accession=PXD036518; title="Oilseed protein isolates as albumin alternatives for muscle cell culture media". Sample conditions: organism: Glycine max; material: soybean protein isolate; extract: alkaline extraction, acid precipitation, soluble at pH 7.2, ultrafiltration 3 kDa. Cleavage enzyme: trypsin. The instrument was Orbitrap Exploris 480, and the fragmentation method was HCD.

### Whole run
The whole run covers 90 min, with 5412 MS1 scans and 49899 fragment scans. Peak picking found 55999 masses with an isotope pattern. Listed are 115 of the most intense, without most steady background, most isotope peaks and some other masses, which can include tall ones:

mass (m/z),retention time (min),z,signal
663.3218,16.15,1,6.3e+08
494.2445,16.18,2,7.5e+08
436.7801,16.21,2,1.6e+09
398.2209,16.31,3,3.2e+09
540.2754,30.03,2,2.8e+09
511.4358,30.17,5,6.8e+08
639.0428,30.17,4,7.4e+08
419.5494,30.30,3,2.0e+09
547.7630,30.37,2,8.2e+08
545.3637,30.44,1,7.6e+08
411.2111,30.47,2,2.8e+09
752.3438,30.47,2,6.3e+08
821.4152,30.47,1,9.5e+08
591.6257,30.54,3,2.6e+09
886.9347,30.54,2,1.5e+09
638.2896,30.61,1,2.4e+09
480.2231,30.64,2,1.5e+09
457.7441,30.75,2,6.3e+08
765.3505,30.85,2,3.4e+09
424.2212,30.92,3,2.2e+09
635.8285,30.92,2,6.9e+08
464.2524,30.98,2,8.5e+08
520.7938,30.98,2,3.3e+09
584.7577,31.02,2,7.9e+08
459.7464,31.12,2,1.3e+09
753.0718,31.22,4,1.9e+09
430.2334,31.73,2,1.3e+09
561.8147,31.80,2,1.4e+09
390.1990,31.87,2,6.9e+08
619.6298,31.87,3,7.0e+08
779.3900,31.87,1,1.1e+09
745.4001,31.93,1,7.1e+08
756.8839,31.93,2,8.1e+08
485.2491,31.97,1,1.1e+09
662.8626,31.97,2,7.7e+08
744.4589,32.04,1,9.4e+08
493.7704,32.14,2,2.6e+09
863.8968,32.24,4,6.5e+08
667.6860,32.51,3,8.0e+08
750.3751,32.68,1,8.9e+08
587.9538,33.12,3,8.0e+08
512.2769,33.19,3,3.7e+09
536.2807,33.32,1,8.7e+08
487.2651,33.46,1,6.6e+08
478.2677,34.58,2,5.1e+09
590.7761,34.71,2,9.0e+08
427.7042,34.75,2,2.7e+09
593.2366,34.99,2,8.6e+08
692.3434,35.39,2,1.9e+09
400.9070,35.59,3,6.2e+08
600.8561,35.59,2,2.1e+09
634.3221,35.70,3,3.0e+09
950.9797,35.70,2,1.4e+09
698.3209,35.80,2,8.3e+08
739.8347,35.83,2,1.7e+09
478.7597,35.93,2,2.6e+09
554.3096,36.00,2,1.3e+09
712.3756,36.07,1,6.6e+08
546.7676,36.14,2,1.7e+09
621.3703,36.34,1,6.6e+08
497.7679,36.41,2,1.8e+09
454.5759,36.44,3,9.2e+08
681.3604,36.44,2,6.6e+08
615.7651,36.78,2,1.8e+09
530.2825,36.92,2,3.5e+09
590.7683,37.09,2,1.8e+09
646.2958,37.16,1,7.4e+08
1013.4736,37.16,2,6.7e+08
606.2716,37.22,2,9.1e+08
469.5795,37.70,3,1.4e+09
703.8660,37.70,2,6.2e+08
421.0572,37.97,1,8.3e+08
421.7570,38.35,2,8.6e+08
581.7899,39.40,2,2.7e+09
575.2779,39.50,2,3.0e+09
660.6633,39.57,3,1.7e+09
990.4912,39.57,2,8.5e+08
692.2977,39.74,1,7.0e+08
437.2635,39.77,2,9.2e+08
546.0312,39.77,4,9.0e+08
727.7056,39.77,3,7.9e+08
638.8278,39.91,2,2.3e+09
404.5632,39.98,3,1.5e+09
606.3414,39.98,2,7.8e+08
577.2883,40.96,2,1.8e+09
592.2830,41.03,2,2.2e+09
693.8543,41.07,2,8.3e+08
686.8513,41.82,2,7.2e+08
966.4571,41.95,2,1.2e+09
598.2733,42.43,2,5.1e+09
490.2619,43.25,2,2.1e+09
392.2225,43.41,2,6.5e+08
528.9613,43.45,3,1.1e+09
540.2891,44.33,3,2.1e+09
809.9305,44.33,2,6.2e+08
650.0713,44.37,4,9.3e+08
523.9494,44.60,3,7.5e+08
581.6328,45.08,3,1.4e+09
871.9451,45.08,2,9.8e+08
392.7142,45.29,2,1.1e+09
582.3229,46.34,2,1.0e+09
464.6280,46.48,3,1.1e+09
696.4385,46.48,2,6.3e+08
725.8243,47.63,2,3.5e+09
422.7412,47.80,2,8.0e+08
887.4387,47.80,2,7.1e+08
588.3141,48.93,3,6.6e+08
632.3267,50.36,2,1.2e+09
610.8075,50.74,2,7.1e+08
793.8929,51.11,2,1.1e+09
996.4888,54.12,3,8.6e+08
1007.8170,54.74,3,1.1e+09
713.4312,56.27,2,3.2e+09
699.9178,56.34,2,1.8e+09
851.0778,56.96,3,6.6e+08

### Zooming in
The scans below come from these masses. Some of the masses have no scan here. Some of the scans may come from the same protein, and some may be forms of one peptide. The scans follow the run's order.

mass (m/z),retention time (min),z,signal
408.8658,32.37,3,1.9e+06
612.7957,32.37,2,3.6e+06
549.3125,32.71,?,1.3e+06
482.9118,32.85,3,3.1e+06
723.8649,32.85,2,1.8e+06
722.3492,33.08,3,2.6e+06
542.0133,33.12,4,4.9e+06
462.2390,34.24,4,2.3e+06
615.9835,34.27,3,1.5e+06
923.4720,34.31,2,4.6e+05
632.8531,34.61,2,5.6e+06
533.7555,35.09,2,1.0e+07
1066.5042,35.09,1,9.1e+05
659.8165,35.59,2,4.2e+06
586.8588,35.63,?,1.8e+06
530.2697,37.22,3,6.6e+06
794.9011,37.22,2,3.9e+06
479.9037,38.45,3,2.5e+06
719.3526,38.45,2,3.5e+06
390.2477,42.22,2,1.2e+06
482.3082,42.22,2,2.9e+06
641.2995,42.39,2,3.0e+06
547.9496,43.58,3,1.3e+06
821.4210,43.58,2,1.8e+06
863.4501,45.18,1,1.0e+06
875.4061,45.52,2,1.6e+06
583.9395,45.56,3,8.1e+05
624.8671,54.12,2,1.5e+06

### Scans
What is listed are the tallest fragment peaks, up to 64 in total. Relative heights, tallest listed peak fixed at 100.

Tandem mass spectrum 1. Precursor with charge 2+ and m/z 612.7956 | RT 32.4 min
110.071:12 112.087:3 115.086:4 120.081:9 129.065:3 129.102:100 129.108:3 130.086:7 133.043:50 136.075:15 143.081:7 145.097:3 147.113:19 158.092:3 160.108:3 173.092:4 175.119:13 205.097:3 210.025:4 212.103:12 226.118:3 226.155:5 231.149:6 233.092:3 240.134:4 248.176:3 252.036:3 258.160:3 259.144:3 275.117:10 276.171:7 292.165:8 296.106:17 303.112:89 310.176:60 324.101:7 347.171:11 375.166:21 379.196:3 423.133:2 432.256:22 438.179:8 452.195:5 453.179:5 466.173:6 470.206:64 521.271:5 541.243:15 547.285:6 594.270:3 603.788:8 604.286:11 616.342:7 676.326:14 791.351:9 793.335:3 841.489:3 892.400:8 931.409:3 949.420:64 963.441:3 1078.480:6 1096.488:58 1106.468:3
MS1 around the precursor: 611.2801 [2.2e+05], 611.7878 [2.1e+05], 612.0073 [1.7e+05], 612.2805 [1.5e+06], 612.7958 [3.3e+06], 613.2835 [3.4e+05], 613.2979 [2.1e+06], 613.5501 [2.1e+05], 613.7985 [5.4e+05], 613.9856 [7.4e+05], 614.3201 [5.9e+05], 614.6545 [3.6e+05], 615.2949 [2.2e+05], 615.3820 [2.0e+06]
Match: KFGTDEDGLSR (99%)
Source protein: Annexin (GLYMA_11G153800, A0A0R4J4L3)
Matched peaks: 112.09 R-NH3 immonium, 120.08 F immonium, 158.09 y1-NH3, 175.12 y1, 248.18 a2, 258.16 b2-H2O, 259.14 b2-NH3, 276.17 b2, 432.26 y4, 547.29 y5, 603.79 p-H2O++, 604.29 p-NH3++, 676.33 y6, 791.35 y7, 793.34 b7, 892.40 y8, 931.41 y9-H2O, 949.42 y9, 963.44 b9, 1078.48 y10-H2O, 1096.49 y10

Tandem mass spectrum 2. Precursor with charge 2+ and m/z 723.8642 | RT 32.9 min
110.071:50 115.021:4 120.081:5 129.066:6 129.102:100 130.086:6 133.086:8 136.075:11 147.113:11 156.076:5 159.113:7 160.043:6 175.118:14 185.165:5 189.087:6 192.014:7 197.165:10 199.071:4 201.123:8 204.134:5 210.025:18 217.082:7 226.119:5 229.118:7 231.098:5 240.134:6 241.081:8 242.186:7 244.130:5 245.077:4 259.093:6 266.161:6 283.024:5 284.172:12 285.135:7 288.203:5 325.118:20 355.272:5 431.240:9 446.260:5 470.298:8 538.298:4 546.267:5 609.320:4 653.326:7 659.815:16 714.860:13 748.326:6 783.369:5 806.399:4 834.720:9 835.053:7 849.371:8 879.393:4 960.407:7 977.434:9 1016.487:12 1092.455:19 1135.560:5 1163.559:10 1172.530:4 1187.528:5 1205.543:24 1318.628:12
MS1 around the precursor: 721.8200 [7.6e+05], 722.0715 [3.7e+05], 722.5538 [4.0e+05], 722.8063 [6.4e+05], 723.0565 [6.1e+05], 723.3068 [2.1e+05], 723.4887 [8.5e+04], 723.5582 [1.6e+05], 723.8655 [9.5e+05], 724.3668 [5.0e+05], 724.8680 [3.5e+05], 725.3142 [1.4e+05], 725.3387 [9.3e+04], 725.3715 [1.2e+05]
Match: KLLDQTSDDFHK (99%)
Source protein: Annexin (GLYMA_11G153800, A0A0R4J4L3)
Matched peaks: 110.07 H immonium, 120.08 F immonium, 129.10 y1-H2O, 130.09 y1-NH3, 147.11 y1, 189.09 int(TS), 201.12 int(LD-CO), 229.12 int(LD), 242.19 b2, 266.16 y2-H2O, 284.17 y2, 285.14 int(FH), 355.27 b3, 431.24 y3, 470.30 b4, 546.27 y4, 659.82 y11++, 714.86 p-H2O++, 748.33 y6, 849.37 y7, 960.41 y8-NH3, 977.43 y8, 1016.49 b9, 1092.46 y9, 1135.56 a10, 1163.56 b10, 1187.53 y10-H2O, 1205.54 y10, 1318.63 y11

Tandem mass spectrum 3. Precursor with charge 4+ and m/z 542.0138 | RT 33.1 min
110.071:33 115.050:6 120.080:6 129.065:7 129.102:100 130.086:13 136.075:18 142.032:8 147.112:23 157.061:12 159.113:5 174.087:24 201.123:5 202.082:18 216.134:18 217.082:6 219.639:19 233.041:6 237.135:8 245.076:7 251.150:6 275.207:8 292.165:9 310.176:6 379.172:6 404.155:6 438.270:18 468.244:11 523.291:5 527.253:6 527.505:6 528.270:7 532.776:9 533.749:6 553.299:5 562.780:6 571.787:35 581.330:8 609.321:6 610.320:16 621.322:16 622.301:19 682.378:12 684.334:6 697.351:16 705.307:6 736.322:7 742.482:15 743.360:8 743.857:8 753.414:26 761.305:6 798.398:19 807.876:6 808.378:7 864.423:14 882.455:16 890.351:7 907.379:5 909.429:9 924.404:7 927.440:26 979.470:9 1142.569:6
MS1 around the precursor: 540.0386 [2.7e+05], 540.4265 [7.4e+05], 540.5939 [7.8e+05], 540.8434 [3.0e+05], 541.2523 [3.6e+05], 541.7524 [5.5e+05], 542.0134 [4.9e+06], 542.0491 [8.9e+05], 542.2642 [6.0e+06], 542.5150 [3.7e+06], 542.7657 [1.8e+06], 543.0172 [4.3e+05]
Match: NSVHLEDEVSKETSGDYKK (99%)
Source protein: Annexin (GLYMA_11G153800, A0A0R4J4L3)
Matched peaks: 110.07 H immonium, 129.10 y1-H2O, 130.09 y1-NH3, 136.08 Y immonium, 147.11 y1, 174.09 a2, 202.08 b2, 216.13 int(SK), 217.08 int(ED-CO), 219.64 y3++, 237.14 int(VH), 245.08 int(ED), 251.15 int(HL), 275.21 y2, 292.17 int(YK), 438.27 y3, 528.27 y9++, 553.30 y4, 562.78 y10-H2O++, 571.79 y10++, 610.32 y5, 621.32 y11++, 622.30 y16+++, 697.35 y6, 743.36 y13++, 743.86 y13++ iso1, 798.40 y7, 807.88 y14++, 808.38 y14++ iso1, 864.42 y15++, 907.38 b8-NH3, 909.43 y8-H2O, 924.40 b8, 927.44 y8, 1142.57 y10

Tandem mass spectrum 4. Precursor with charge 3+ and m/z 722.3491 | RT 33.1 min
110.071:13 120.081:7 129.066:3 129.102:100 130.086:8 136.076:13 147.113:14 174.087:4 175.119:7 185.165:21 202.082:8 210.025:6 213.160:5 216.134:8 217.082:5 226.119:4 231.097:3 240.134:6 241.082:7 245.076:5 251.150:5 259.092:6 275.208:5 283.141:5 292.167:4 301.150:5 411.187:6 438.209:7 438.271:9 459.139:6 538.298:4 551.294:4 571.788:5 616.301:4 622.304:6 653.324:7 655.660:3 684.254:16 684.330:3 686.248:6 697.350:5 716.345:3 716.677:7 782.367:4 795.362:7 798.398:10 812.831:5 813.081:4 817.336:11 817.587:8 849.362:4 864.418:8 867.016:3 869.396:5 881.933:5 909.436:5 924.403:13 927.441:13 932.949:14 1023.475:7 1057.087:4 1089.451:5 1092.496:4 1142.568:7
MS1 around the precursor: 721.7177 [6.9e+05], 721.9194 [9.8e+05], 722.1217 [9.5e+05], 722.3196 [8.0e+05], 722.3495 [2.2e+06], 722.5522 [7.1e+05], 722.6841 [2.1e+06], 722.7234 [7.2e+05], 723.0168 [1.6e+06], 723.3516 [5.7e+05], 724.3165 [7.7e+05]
Same neutral mass as scan 3, at another charge and at about the same time. Recurring here: that scan's y3, y6, y7, y8, y10, y10++, y15++ and y16+++.
Match: NSVHLEDEVSKETSGDYKK (99%)
Source protein: Annexin (GLYMA_11G153800, A0A0R4J4L3)
Matched peaks: 110.07 H immonium, 129.10 y1-H2O, 130.09 y1-NH3, 136.08 Y immonium, 147.11 y1, 174.09 a2, 202.08 b2, 275.21 y2, 283.14 b3-H2O, 301.15 b3, 438.21 b4, 438.27 y3, 551.29 b5, 571.79 y10++, 622.30 y16+++, 684.33 b12++, 697.35 y6, 716.35 p-H2O+++, 716.68 p-NH3+++, 795.36 b7, 798.40 y7, 864.42 y15++, 909.44 y8-H2O, 924.40 b8, 927.44 y8, 932.95 y16++, 1023.48 b9, 1092.50 b10-H2O, 1142.57 y10

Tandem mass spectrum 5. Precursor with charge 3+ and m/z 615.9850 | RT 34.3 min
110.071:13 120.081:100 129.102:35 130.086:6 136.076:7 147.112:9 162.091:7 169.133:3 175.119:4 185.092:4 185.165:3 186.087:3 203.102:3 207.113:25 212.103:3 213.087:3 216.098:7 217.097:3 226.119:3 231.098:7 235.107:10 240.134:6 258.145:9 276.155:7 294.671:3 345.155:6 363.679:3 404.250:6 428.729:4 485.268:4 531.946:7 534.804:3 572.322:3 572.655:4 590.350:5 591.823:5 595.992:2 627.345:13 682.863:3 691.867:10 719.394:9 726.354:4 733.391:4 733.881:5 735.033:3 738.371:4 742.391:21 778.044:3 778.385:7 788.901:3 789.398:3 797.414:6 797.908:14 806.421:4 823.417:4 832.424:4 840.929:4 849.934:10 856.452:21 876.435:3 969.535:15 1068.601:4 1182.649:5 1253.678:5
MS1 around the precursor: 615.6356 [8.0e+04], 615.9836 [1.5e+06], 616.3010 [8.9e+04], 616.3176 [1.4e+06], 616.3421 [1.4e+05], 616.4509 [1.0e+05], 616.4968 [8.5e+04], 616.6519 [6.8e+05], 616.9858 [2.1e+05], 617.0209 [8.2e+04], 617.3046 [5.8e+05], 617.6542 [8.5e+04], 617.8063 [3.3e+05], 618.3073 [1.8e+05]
Match: FSQTEANVLHESVKEK (99%)
Source protein: Annexin (GLYMA_11G153800, A0A0R4J4L3)
Matched peaks: 110.07 H immonium, 120.08 F immonium, 129.10 y1-H2O, 130.09 y1-NH3, 147.11 y1, 186.09 int(AN), 203.10 int(TE-CO), 207.11 a2, 213.09 int(TE-H2O), 216.10 int(SQ), 217.10 b2-H2O, 231.10 int(TE), 235.11 b2, 258.15 y2-H2O, 276.16 y2, 345.16 b3-H2O, 404.25 y3, 428.73 y7++, 485.27 y8++, 534.80 y9++, 590.35 y5, 591.82 y10++, 627.35 y11++, 682.86 y12-H2O++, 691.87 y12++, 719.39 y6, 733.39 y13-H2O++, 733.88 y13-NH3++, 742.39 y13++, 797.41 y14-H2O++, 797.91 y14-NH3++, 806.42 y14++, 840.93 y15-H2O++, 849.93 y15++, 856.45 y7, 969.54 y8, 1068.60 y9, 1182.65 y10, 1253.68 y11

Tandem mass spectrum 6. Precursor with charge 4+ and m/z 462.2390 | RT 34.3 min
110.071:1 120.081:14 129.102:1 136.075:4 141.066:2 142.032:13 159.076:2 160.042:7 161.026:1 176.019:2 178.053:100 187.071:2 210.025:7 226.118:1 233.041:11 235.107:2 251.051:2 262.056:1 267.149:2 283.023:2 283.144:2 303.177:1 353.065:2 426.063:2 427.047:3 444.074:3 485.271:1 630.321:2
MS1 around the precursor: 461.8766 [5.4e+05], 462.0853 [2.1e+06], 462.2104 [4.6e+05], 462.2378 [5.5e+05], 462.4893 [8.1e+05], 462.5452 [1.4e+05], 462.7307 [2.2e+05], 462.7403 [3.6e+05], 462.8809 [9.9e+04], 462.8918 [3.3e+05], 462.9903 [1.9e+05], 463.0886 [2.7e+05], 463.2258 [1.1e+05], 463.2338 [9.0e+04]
Match: FSQTEANVLHESVKEK (60%)
Source protein: Annexin (GLYMA_11G153800, A0A0R4J4L3), if the peptide is right
Matched peaks: 110.07 H immonium, 120.08 F immonium, 129.10 y1-H2O, 235.11 b2, 485.27 y8++

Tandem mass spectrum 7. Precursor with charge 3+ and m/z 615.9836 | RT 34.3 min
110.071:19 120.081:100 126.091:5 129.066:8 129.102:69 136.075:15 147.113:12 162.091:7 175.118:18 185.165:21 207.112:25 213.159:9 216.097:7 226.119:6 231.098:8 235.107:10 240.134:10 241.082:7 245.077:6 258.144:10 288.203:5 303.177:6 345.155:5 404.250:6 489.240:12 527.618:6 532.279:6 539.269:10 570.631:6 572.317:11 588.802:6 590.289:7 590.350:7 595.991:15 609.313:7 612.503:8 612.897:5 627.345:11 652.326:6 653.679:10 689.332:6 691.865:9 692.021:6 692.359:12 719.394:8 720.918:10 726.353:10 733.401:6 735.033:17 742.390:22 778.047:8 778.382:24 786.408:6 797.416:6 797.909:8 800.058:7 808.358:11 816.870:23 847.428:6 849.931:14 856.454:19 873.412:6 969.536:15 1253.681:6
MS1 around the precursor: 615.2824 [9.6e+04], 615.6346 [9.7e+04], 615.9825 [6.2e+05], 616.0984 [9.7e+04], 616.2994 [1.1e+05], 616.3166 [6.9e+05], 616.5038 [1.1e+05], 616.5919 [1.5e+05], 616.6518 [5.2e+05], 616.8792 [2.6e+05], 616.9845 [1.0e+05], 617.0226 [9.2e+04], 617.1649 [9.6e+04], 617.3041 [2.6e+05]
Same precursor as scan 5 and at about the same time. Shared peaks include scan 5's y6, y7, y8, y11, y11++, y12++, y13++ and y15++.
Match: FSQTEANVLHESVKEK (99%)
Source protein: Annexin (GLYMA_11G153800, A0A0R4J4L3)
Matched peaks: 110.07 H immonium, 120.08 F immonium, 129.10 y1-H2O, 147.11 y1, 207.11 a2, 235.11 b2, 258.14 y2-H2O, 345.16 b3-H2O, 404.25 y3, 590.35 y5, 627.35 y11++, 691.87 y12++, 719.39 y6, 742.39 y13++, 797.42 y14-H2O++, 797.91 y14-NH3++, 849.93 y15++, 856.45 y7, 969.54 y8, 1253.68 y11

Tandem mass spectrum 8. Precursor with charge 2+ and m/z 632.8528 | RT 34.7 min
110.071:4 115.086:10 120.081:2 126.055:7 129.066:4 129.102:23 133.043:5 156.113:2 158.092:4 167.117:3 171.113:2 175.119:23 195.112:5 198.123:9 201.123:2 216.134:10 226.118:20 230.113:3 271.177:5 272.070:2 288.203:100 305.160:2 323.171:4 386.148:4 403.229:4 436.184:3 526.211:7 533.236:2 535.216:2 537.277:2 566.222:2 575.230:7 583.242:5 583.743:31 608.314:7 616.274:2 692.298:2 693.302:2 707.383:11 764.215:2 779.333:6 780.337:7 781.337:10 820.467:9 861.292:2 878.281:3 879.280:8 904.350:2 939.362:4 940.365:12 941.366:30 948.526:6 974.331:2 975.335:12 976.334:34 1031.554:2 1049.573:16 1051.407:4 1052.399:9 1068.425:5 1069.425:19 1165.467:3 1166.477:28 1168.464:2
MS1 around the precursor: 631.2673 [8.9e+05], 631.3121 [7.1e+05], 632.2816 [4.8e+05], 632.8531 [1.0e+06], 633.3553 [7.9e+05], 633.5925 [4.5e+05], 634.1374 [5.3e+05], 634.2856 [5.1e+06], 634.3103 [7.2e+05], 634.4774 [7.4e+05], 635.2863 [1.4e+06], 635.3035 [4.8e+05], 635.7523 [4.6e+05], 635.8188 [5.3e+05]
Match: SKTQLVATFNR (99%)
Source protein: Annexin (GLYMA_11G153800, A0A0R4J4L3)
Matched peaks: 120.08 F immonium, 158.09 y1-NH3, 175.12 y1, 198.12 b2-H2O, 216.13 b2, 537.28 y4, 608.31 y5, 707.38 y6, 820.47 y7, 948.53 y8, 1031.55 y9-H2O, 1049.57 y9

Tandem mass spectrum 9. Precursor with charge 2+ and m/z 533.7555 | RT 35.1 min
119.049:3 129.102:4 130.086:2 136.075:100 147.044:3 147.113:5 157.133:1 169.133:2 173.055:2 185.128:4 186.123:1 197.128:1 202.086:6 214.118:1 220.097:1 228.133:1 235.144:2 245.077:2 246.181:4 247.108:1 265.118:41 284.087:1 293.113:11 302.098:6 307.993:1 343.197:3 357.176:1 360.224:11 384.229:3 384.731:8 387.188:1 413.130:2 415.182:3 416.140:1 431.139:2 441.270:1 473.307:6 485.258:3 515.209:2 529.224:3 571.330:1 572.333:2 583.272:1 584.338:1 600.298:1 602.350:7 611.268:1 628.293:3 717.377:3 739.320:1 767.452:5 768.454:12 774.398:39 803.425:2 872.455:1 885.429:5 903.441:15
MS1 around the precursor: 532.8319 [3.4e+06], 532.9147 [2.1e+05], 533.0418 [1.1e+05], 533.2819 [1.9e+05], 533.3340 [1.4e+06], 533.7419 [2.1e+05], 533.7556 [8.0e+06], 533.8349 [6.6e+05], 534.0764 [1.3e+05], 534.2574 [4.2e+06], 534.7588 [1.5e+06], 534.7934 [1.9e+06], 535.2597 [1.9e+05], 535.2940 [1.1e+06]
Match: YEGDEINVK (99%)
Source protein: Annexin (GLYMA_11G153800, A0A0R4J4L3)
Matched peaks: 129.10 y1-H2O, 130.09 y1-NH3, 136.08 Y immonium, 147.11 y1, 173.06 int(GD), 186.12 int(NV-CO), 214.12 int(NV), 228.13 int(IN), 245.08 int(DE), 246.18 y2, 265.12 a2, 284.09 int(EGD-H2O), 293.11 b2, 302.10 int(EGD), 343.20 y3-NH3, 357.18 int(EIN), 360.22 y3, 415.18 int(GDEI), 431.14 int(EGDE), 473.31 y4, 584.34 y5-H2O, 602.35 y5, 717.38 y6, 774.40 y7, 885.43 y8-H2O, 903.44 y8

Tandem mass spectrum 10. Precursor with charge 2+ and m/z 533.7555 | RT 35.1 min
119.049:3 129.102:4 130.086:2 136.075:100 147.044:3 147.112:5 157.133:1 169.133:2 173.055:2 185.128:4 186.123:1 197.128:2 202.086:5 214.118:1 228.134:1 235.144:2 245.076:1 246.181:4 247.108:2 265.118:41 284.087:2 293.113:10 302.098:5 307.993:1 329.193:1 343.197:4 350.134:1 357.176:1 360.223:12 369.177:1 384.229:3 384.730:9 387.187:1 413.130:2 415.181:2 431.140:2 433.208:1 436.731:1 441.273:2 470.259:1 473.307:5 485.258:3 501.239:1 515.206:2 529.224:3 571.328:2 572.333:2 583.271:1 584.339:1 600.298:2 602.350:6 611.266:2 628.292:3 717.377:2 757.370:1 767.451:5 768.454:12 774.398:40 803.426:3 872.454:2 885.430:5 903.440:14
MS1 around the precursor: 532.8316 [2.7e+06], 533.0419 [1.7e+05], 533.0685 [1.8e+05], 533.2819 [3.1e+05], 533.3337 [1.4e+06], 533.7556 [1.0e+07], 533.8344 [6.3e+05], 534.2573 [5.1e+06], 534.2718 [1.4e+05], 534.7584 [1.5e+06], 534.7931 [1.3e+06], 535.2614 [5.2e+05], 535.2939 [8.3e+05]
Same precursor as scan 9 and at about the same time. Shared peaks include scan 9's y1, y2, y3, y4, y5, y6, y7 and y8.
Match: YEGDEINVK (99%)
Source protein: Annexin (GLYMA_11G153800, A0A0R4J4L3)
Matched peaks: 129.10 y1-H2O, 130.09 y1-NH3, 136.08 Y immonium, 147.11 y1, 173.06 int(GD), 186.12 int(NV-CO), 214.12 int(NV), 228.13 int(IN), 245.08 int(DE), 246.18 y2, 265.12 a2, 284.09 int(EGD-H2O), 293.11 b2, 302.10 int(EGD), 343.20 y3-NH3, 350.13 b3, 357.18 int(EIN), 360.22 y3, 415.18 int(GDEI), 431.14 int(EGDE), 473.31 y4, 584.34 y5-H2O, 602.35 y5, 717.38 y6, 757.37 y7-NH3, 774.40 y7, 885.43 y8-H2O, 903.44 y8

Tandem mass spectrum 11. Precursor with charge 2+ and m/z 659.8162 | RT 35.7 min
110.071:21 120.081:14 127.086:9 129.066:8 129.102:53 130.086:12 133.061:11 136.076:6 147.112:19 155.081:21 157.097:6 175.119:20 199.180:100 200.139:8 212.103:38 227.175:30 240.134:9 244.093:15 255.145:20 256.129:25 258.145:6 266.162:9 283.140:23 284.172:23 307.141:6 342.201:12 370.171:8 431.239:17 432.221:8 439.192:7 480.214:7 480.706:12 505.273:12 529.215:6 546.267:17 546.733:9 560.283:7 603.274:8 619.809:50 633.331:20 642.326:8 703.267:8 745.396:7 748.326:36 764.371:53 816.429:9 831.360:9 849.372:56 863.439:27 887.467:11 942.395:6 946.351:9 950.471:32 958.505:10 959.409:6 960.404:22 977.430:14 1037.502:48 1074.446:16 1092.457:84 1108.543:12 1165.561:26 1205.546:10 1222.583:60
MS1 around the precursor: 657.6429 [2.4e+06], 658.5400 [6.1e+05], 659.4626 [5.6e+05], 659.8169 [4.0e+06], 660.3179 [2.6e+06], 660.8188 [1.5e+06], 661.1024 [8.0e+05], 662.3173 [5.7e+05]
Relative to scan 2, this peptide measures about 128.10 Da lighter. Recurring here: scan 2's y2, y3, y4, y6, y7, y8, y9 and y10. Moved by the same mass: scan 2's b3 to 227.18 (b2 here), b4 to 342.20 (b3 here).
Match: LLDQTSDDFHK (99%)
Source protein: Annexin (GLYMA_11G153800, A0A0R4J4L3)
Matched peaks: 110.07 H immonium, 120.08 F immonium, 129.10 y1-H2O, 130.09 y1-NH3, 147.11 y1, 199.18 a2, 227.18 b2, 244.09 int(DQ), 266.16 y2-H2O, 284.17 y2, 342.20 b3, 431.24 y3, 480.21 y8-H2O++, 480.71 y8-NH3++, 546.27 y4, 546.73 y9++, 603.27 y10++, 748.33 y6, 831.36 y7-H2O, 849.37 y7, 960.40 y8-NH3, 977.43 y8, 1074.45 y9-H2O, 1092.46 y9, 1205.55 y10

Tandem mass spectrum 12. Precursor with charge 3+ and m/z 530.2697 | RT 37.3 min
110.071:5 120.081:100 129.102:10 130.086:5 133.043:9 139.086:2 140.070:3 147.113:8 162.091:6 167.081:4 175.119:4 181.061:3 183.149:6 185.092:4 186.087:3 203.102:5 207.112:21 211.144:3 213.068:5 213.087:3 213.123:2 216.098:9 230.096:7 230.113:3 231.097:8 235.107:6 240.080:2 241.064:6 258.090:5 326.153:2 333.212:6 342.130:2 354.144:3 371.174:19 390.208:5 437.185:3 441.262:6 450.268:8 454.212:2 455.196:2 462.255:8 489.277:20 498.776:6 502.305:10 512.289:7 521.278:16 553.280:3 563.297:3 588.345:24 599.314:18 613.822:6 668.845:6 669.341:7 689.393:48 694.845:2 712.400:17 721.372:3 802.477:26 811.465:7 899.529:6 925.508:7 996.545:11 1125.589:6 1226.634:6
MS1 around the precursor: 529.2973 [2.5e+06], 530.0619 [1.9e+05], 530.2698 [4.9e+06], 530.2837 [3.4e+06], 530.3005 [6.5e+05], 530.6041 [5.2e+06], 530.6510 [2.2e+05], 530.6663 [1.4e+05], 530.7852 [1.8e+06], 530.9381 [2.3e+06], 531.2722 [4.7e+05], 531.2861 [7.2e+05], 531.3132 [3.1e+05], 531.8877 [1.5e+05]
Relative to scan 7, the neutral mass is about 257.14 Da lighter. Recurring here: scan 7's b2 and y1. Moved by the same mass: scan 7's y5 to 333.21 (y3 here), y6 to 462.26 (y4 here), y7 to 599.31 (y5 here), y8 to 712.40 (y6 here), y11 to 996.55 (y9 here).
Match: FSQTEANVLHESVK (99%)
Source protein: Annexin (GLYMA_11G153800, A0A0R4J4L3)
Matched peaks: 110.07 H immonium, 120.08 F immonium, 129.10 y1-H2O, 130.09 y1-NH3, 147.11 y1, 186.09 int(AN), 203.10 int(TE-CO), 207.11 a2, 213.09 int(TE-H2O), 216.10 int(SQ), 230.11 int(QT), 231.10 int(TE), 235.11 b2, 333.21 y3, 462.26 y4, 498.78 y9++, 563.30 y10++, 599.31 y5, 613.82 y11++, 668.85 y12-H2O++, 669.34 y12-NH3++, 712.40 y6, 721.37 y13++, 811.47 y7, 925.51 y8, 996.55 y9, 1125.59 y10, 1226.63 y11
Further peaks fit a co-eluting peptide: C(+57.02)PLTVVQSR [z=2] - 175.12 y1, 258.09 b2, 371.17 b3, 390.21 y3, 489.28 y4, 588.35 y5, 689.39 y6, 802.48 y7, 899.53 y8

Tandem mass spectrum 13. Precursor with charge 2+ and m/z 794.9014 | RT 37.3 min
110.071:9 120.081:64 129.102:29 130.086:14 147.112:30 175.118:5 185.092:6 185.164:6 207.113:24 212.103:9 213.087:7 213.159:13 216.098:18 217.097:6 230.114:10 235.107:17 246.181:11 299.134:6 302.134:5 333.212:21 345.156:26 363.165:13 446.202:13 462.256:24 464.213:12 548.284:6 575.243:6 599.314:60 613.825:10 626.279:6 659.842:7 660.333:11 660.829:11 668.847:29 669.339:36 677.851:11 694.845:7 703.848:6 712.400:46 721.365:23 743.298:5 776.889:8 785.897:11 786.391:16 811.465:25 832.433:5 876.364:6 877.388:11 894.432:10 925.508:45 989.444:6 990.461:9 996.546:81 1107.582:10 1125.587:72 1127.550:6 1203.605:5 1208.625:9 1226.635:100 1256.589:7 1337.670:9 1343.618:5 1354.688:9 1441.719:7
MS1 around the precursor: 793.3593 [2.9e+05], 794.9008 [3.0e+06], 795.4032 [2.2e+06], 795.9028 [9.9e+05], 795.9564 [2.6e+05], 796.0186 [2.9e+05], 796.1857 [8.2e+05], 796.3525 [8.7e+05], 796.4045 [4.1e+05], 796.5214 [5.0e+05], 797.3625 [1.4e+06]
Same neutral mass as scan 12, in a different charge state and at about the same time. Shared peaks include scan 12's y6, y7, y8, y9, y10, y11, y11++ and y13++.
Match: FSQTEANVLHESVK (99%)
Source protein: Annexin (GLYMA_11G153800, A0A0R4J4L3)
Matched peaks: 110.07 H immonium, 120.08 F immonium, 129.10 y1-H2O, 130.09 y1-NH3, 147.11 y1, 185.16 int(VL-CO), 207.11 a2, 212.10 int(QT-H2O), 213.16 int(VL), 216.10 int(SQ), 217.10 b2-H2O, 230.11 int(QT), 235.11 b2, 246.18 y2, 302.13 int(TEA), 333.21 y3, 345.16 b3-H2O, 363.17 b3, 446.20 b4-H2O, 462.26 y4, 464.21 b4, 575.24 b5-H2O, 599.31 y5, 613.83 y11++, 668.85 y12-H2O++, 669.34 y12-NH3++, 677.85 y12++, 712.40 y6, 721.37 y13++, 785.90 p-H2O++, 786.39 p-NH3++, 811.47 y7, 925.51 y8, 996.55 y9, 1107.58 y10-H2O, 1125.59 y10, 1127.55 b10, 1208.63 y11-H2O, 1226.64 y11, 1256.59 b11, 1337.67 y12-NH3, 1343.62 b12, 1354.69 y12, 1441.72 y13

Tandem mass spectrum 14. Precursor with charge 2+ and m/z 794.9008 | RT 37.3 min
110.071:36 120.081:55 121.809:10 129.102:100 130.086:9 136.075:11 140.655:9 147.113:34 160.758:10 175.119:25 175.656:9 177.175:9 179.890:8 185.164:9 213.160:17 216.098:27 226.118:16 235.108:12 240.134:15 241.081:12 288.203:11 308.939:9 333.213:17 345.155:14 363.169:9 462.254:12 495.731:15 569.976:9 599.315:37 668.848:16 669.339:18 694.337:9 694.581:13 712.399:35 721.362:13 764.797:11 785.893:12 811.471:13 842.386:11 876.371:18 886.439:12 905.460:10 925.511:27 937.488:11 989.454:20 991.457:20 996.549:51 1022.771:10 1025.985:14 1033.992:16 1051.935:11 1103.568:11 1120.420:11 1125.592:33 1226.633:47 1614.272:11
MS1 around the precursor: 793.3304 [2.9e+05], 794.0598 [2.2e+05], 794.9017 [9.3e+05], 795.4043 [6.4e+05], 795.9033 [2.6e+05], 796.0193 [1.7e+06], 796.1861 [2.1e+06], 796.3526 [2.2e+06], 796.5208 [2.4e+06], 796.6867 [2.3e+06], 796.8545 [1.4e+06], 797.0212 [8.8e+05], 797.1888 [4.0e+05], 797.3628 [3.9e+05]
The same neutral mass as scan 12, in a different charge state and at about the same time. Recurring here: that scan's y5, y6, y7, y8, y9, y10, y11 and y13++.
Match: FSQTEANVLHESVK (99%)
Source protein: Annexin (GLYMA_11G153800, A0A0R4J4L3)
Matched peaks: 110.07 H immonium, 120.08 F immonium, 129.10 y1-H2O, 130.09 y1-NH3, 147.11 y1, 185.16 int(VL-CO), 213.16 int(VL), 216.10 int(SQ), 235.11 b2, 333.21 y3, 345.16 b3-H2O, 363.17 b3, 462.25 y4, 599.32 y5, 668.85 y12-H2O++, 669.34 y12-NH3++, 712.40 y6, 721.36 y13++, 785.89 p-H2O++, 811.47 y7, 925.51 y8, 996.55 y9, 1125.59 y10, 1226.63 y11

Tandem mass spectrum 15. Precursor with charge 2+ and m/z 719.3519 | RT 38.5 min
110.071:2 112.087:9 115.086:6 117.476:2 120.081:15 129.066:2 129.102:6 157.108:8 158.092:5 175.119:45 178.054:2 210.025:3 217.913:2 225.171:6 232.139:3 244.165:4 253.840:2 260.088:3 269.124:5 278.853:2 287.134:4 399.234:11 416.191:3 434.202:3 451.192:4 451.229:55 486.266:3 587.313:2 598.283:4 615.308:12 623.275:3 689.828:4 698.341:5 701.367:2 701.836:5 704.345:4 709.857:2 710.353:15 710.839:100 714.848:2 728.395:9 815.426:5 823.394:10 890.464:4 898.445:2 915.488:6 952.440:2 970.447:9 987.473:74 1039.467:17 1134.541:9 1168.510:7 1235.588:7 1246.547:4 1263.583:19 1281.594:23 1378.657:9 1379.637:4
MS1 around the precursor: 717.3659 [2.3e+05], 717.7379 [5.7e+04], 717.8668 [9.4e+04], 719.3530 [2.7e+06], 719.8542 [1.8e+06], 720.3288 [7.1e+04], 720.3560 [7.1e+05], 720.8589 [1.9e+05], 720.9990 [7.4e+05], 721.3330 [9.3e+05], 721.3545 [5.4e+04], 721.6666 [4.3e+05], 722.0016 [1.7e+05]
Match: RLESEISGDFER (80%); RLESELSGDFER (20%)
Source protein: Annexin (GLYMA_11G153800, A0A0R4J4L3)
Matched peaks (best match): 112.09 R-NH3 immonium, 120.08 F immonium, 157.11 y1-H2O, 158.09 y1-NH3, 175.12 y1, 260.09 int(SGD), 287.13 y2-NH3, 399.23 b3, 434.20 y3-NH3, 451.23 y3, 486.27 b4, 587.31 a5, 598.28 b5-NH3, 615.31 b5, 623.28 y5, 710.35 p-H2O++, 710.84 p-NH3++, 728.40 b6, 815.43 b7, 823.39 y7, 952.44 y8, 970.45 b9-NH3, 987.47 b9, 1039.47 y9, 1134.54 b10, 1168.51 y10, 1235.59 a11, 1246.55 b11-NH3, 1263.58 b11, 1281.59 y11

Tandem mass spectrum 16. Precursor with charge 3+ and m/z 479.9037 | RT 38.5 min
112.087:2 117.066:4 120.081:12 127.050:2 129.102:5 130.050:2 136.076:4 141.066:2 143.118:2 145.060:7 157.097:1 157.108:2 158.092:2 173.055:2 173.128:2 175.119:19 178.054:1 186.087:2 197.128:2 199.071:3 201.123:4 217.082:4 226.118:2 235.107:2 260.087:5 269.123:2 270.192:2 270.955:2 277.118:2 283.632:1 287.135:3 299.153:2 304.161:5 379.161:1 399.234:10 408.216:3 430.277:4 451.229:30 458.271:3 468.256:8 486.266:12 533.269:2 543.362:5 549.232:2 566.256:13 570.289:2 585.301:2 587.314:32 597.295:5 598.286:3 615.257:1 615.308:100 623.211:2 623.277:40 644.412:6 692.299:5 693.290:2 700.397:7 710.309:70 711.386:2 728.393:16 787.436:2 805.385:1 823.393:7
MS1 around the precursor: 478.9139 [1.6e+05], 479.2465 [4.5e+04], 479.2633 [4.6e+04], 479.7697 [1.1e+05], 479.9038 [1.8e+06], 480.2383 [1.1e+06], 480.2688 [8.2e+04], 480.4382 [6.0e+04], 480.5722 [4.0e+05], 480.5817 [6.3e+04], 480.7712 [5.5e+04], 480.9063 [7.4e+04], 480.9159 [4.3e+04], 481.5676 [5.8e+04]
Match: RLESEISGDFER (80%); RLESELSGDFER (20%)
Source protein: Annexin (GLYMA_11G153800, A0A0R4J4L3)
Matched peaks (best match): 112.09 R-NH3 immonium, 117.07 int(SG-CO), 120.08 F immonium, 127.05 int(SG-H2O), 145.06 int(SG), 157.11 y1-H2O, 158.09 y1-NH3, 173.06 int(GD), 173.13 int(IS-CO), 175.12 y1, 199.07 int(ES-H2O), 201.12 int(IS), 217.08 int(ES), 226.12 y3++, 260.09 int(SGD), 270.19 b2, 277.12 int(FE), 283.63 y4++, 287.14 y2-NH3, 299.15 b5-H2O++, 304.16 y2, 399.23 b3, 408.22 b7++, 451.23 y3, 458.27 a4, 468.26 b4-H2O, 486.27 b4, 549.23 y4-NH3, 566.26 y4, 587.31 a5, 597.30 b5-H2O, 598.29 b5-NH3, 615.31 b5, 623.28 y5, 692.30 y6-H2O, 700.40 a6, 710.31 y6, 728.39 b6, 805.39 y7-H2O, 823.39 y7

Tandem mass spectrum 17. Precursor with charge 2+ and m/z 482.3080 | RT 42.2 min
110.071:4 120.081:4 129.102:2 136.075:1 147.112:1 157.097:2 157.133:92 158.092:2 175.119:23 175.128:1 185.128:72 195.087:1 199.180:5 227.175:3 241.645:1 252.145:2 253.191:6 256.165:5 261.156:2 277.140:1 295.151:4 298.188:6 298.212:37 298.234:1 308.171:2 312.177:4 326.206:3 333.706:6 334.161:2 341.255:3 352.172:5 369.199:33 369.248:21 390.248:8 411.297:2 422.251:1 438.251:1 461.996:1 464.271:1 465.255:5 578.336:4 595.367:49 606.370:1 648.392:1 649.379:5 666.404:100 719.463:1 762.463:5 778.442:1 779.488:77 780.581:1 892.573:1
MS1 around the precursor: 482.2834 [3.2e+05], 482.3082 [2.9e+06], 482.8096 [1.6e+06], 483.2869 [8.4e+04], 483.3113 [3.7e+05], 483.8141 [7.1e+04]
Match: AIIAILGHR (99%)
Source protein: Annexin (GLYMA_11G153800, A0A0R4J4L3)
Matched peaks: 110.07 H immonium, 157.13 a2, 158.09 y1-NH3, 175.12 y1, 185.13 b2, 195.09 int(GH), 199.18 int(II-CO), 227.18 int(II), 241.65 y4++, 295.15 y2-NH3, 298.19 y5++, 298.21 b3, 308.17 int(LGH), 312.18 y2, 333.71 y6++, 341.26 a4, 352.17 y3-NH3, 369.20 y3, 369.25 b4, 390.25 y7++, 411.30 int(IIAI), 464.27 y4-H2O, 465.26 y4-NH3, 578.34 y5-NH3, 595.37 y5, 649.38 y6-NH3, 666.40 y6, 762.46 y7-NH3, 779.49 y7, 892.57 y8

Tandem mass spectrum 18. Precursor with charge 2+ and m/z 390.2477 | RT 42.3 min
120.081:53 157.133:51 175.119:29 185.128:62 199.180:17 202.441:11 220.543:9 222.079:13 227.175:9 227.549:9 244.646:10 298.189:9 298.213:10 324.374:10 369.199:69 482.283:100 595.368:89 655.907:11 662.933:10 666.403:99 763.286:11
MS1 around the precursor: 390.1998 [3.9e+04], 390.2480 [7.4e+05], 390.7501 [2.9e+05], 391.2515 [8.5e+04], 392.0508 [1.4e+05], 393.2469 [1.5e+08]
Relative to scan 17, this peptide measures about 184.12 Da lighter. The two peak together, so the shorter may have broken off the longer in the ion source. Recurring here: scan 17's y1, y3, y5, y5++ and y6. Shifted by that mass: scan 17's b4 to 185.13 (b2 here).
Match: IAILGHR (99%)
Source protein: Annexin (GLYMA_11G153800, A0A0R4J4L3)
Matched peaks: 157.13 a2, 175.12 y1, 185.13 b2, 199.18 int(IL-CO), 227.18 int(IL), 298.19 y5++, 298.21 b3, 369.20 y3, 482.28 y4, 595.37 y5, 666.40 y6

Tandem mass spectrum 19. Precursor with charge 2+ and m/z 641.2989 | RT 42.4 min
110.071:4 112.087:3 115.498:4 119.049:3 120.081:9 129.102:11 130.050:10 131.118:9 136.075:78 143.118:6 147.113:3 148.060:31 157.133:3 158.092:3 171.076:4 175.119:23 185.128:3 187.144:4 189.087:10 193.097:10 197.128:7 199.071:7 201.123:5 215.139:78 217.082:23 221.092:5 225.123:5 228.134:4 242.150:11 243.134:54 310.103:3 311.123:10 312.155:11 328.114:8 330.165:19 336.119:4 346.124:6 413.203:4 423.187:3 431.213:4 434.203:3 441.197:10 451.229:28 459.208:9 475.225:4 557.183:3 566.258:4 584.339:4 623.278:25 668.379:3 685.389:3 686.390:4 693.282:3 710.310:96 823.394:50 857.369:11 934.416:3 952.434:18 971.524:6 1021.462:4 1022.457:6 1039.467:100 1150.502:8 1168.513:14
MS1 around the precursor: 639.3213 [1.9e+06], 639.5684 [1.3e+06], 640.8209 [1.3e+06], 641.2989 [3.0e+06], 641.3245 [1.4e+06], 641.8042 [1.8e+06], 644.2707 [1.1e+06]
Match: LESEISGDFER (80%); LESELSGDFER (20%)
Source protein: Annexin (GLYMA_11G153800, A0A0R4J4L3)
Matched peaks (best match): 112.09 R-NH3 immonium, 120.08 F immonium, 158.09 y1-NH3, 175.12 y1, 189.09 int(ES-CO), 199.07 int(ES-H2O), 201.12 int(IS), 215.14 a2, 217.08 int(ES), 225.12 b2-H2O, 243.13 b2, 312.16 b3-H2O, 328.11 int(ESE-H2O), 330.17 b3, 346.12 int(ESE), 431.21 a4, 434.20 y3-NH3, 441.20 b4-H2O, 451.23 y3, 459.21 b4, 566.26 y4, 623.28 y5, 693.28 y6-NH3, 710.31 y6, 823.39 y7, 952.43 y8, 1021.46 y9-H2O, 1022.46 y9-H2O iso1, 1039.47 y9, 1150.50 y10-H2O, 1168.51 y10

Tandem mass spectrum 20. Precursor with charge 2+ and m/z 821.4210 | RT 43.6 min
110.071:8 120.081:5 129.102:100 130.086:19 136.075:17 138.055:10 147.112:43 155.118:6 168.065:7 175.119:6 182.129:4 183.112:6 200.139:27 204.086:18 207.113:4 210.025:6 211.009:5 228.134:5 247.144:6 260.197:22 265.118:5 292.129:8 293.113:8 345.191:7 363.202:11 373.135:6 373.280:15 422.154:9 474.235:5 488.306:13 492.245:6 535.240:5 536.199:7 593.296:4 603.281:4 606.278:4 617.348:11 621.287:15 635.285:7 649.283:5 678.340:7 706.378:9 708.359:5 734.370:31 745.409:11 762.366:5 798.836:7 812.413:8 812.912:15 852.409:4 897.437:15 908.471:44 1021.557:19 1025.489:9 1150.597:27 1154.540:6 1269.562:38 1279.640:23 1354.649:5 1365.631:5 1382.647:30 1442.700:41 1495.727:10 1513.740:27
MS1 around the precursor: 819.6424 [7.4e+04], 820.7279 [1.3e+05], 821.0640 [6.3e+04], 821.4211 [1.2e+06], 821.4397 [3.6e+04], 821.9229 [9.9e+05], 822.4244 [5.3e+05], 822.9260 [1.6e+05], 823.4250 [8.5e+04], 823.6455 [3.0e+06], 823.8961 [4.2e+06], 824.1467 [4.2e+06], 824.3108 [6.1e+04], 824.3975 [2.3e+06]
Match: KAYEEIYQEDLIK (99%)
Source protein: Annexin (GLYMA_11G153800, A0A0R4J4L3)
Matched peaks: 129.10 y1-H2O, 130.09 y1-NH3, 136.08 Y immonium, 147.11 y1, 182.13 b2-H2O, 183.11 b2-NH3, 200.14 b2, 260.20 y2, 265.12 int(YE-CO), 292.13 int(YQ), 293.11 int(YE), 345.19 b3-H2O, 363.20 b3, 373.14 int(QED), 373.28 y3, 422.15 int(YEE), 474.24 b4-H2O, 488.31 y4, 492.25 b4, 535.24 int(YEEI), 536.20 int(YQED), 593.30 a5, 603.28 b5-H2O, 617.35 y5, 621.29 b5, 635.29 b10++, 706.38 a6, 734.37 b6, 745.41 y6, 812.41 p-H2O++, 812.91 p-NH3++, 897.44 b7, 908.47 y7, 1021.56 y8, 1025.49 b8, 1150.60 y9, 1154.54 b9, 1269.56 b10, 1279.64 y10, 1354.65 a11, 1365.63 b11-NH3, 1382.65 b11, 1442.70 y11, 1495.73 b12, 1513.74 y12

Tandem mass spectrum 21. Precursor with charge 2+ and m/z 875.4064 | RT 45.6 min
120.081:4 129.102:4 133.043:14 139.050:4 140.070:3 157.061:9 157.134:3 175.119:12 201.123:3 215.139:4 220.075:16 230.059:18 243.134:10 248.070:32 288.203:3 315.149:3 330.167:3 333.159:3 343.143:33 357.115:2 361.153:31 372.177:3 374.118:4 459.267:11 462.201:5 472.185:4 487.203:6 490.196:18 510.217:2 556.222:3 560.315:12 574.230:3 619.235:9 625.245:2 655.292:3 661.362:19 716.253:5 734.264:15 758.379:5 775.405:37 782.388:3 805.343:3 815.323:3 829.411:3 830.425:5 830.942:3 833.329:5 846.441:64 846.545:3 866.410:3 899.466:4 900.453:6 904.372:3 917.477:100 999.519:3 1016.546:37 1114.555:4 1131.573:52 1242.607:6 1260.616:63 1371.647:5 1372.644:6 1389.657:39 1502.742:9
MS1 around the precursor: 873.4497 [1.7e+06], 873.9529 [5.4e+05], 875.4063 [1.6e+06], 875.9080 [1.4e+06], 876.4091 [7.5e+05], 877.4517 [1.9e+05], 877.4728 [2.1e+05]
Match: C(+57.02)SLEEDVAANTTGNLR (99%)
Source protein: Annexin (GLYMA_11G153800, A0A0R4J4L3)
Matched peaks: 133.04 a1, 175.12 y1, 201.12 int(SL), 215.14 int(LE-CO), 220.08 a2, 230.06 b2-H2O, 243.13 int(LE), 248.07 b2, 288.20 y2, 330.17 int(SLE), 333.16 a3, 343.14 b3-H2O, 361.15 b3, 372.18 int(LEE), 374.12 int(EED), 459.27 y4, 462.20 a4, 472.19 b4-H2O, 487.20 int(LEED), 490.20 b4, 560.32 y5, 619.24 b5, 661.36 y6, 716.25 b6-H2O, 734.26 b6, 758.38 y7-NH3, 775.41 y7, 805.34 a7, 815.32 b7-H2O, 829.41 y8-NH3, 833.33 b7, 846.44 y8, 899.47 y9-H2O, 900.45 y9-NH3, 904.37 b8, 917.48 y9, 999.52 y10-NH3, 1016.55 y10, 1114.56 y11-NH3, 1131.57 y11, 1242.61 y12-H2O, 1260.62 y12, 1371.65 y13-H2O, 1372.64 y13-NH3, 1389.66 y13, 1502.74 y14

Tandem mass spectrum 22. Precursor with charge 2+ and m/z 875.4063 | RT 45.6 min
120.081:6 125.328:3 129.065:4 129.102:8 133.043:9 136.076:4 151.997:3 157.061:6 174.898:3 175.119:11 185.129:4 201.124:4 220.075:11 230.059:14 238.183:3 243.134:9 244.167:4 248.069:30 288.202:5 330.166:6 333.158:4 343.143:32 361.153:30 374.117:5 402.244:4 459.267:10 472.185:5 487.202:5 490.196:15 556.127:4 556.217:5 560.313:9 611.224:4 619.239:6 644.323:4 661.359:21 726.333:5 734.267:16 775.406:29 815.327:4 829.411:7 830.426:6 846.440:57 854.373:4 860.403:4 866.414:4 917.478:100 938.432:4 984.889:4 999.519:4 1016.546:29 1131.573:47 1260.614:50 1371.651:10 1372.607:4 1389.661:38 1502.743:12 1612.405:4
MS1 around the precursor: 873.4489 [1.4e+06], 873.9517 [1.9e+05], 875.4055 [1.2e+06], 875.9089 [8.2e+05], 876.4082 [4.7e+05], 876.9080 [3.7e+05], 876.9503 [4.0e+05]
The same precursor as scan 21 and at about the same time. The peaks in common include scan 21's y7, y8, y9, y10, y11, y12, y13 and y14.
Match: C(+57.02)SLEEDVAANTTGNLR (99%)
Source protein: Annexin (GLYMA_11G153800, A0A0R4J4L3)
Matched peaks: 133.04 a1, 175.12 y1, 201.12 int(SL), 220.08 a2, 230.06 b2-H2O, 243.13 int(LE), 248.07 b2, 288.20 y2, 330.17 int(SLE), 333.16 a3, 343.14 b3-H2O, 361.15 b3, 374.12 int(EED), 402.24 y3, 459.27 y4, 472.19 b4-H2O, 487.20 int(LEED), 490.20 b4, 560.31 y5, 619.24 b5, 661.36 y6, 734.27 b6, 775.41 y7, 815.33 b7-H2O, 829.41 y8-NH3, 846.44 y8, 917.48 y9, 999.52 y10-NH3, 1016.55 y10, 1131.57 y11, 1260.61 y12, 1371.65 y13-H2O, 1389.66 y13, 1502.74 y14

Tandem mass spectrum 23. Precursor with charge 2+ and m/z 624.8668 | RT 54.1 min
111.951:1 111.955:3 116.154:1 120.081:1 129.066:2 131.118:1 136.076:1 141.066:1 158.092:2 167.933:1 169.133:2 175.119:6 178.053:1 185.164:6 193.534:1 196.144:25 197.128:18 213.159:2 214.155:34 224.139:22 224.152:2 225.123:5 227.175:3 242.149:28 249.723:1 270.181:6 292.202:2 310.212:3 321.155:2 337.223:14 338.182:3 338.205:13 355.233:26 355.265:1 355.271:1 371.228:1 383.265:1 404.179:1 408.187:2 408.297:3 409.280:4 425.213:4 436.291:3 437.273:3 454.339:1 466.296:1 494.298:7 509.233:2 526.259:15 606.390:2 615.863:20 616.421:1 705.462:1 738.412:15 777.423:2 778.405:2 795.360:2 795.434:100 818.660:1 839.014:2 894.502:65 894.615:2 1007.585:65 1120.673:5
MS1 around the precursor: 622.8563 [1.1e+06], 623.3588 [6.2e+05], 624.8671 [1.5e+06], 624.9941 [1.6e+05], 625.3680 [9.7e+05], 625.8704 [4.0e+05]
Match: QLLVGLVTSYR (99%)
Source protein: Annexin (GLYMA_11G153800, A0A0R4J4L3)
Matched peaks: 136.08 Y immonium, 158.09 y1-NH3, 175.12 y1, 185.16 int(LV-CO), 213.16 int(LV), 214.16 a2, 224.14 b2-H2O, 225.12 b2-NH3, 227.18 int(LL), 242.15 b2, 270.18 int(LVG), 321.16 y2-NH3, 337.22 b3-H2O, 338.18 y2, 338.21 b3-NH3, 355.23 b3, 371.23 int(GLVT), 383.27 int(LLVG), 408.19 y3-NH3, 425.21 y3, 436.29 b4-H2O, 437.27 b4-NH3, 494.30 b5-NH3, 509.23 y4-NH3, 526.26 y4, 606.39 b6-H2O, 615.86 p-H2O++, 705.46 b7-H2O, 738.41 y6, 777.42 y7-H2O, 778.41 y7-NH3, 795.43 y7, 894.50 y8, 1007.59 y9, 1120.67 y10

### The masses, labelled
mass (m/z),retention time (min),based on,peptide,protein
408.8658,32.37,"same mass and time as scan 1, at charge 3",KFGTDEDGLSR,Annexin (A0A0R4J4L3)
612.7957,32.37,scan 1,KFGTDEDGLSR,Annexin (A0A0R4J4L3)
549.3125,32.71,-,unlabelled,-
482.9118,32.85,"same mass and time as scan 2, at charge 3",KLLDQTSDDFHK,Annexin (A0A0R4J4L3)
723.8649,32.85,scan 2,KLLDQTSDDFHK,Annexin (A0A0R4J4L3)
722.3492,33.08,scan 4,NSVHLEDEVSKETSGDYKK,Annexin (A0A0R4J4L3)
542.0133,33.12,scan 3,NSVHLEDEVSKETSGDYKK,Annexin (A0A0R4J4L3)
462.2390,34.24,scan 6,FSQTEANVLHESVKEK (uncertain),"Annexin (A0A0R4J4L3), if the peptide is right"
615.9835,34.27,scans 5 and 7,FSQTEANVLHESVKEK,Annexin (A0A0R4J4L3)
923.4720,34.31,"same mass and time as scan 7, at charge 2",FSQTEANVLHESVKEK,Annexin (A0A0R4J4L3)
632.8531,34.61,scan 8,SKTQLVATFNR,Annexin (A0A0R4J4L3)
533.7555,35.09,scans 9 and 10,YEGDEINVK,Annexin (A0A0R4J4L3)
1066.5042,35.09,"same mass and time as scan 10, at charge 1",YEGDEINVK,Annexin (A0A0R4J4L3)
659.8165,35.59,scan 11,LLDQTSDDFHK,Annexin (A0A0R4J4L3)
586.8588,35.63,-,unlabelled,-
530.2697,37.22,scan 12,FSQTEANVLHESVK,Annexin (A0A0R4J4L3)
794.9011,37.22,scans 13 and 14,FSQTEANVLHESVK,Annexin (A0A0R4J4L3)
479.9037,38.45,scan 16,RLESEISGDFER (I or L uncertain),Annexin (A0A0R4J4L3)
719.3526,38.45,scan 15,RLESEISGDFER (I or L uncertain),Annexin (A0A0R4J4L3)
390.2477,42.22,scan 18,IAILGHR,Annexin (A0A0R4J4L3)
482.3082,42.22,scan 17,AIIAILGHR,Annexin (A0A0R4J4L3)
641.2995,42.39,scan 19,LESEISGDFER (I or L uncertain),Annexin (A0A0R4J4L3)
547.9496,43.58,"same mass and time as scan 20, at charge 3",KAYEEIYQEDLIK,Annexin (A0A0R4J4L3)
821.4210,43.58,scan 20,KAYEEIYQEDLIK,Annexin (A0A0R4J4L3)
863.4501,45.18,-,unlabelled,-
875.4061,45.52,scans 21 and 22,C(+57.02)SLEEDVAANTTGNLR,Annexin (A0A0R4J4L3)
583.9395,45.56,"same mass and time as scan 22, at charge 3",C(+57.02)SLEEDVAANTTGNLR,Annexin (A0A0R4J4L3)
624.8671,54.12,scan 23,QLLVGLVTSYR,Annexin (A0A0R4J4L3)

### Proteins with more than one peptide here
- Scans 1, 2, 3, 4, 5, 7, 8, 9, 10, 11, 12, 13, 14, 15, 16, 17, 18, 19, 20, 21, 22 and 23: 15 peptides of Annexin (GLYMA_11G153800, A0A0R4J4L3). These scans cover residues 32-40, 50-74, 130-181, 196-206, 218-229, 255-265 and 286-304 of its 312 residues. Scan 6 may belong here too.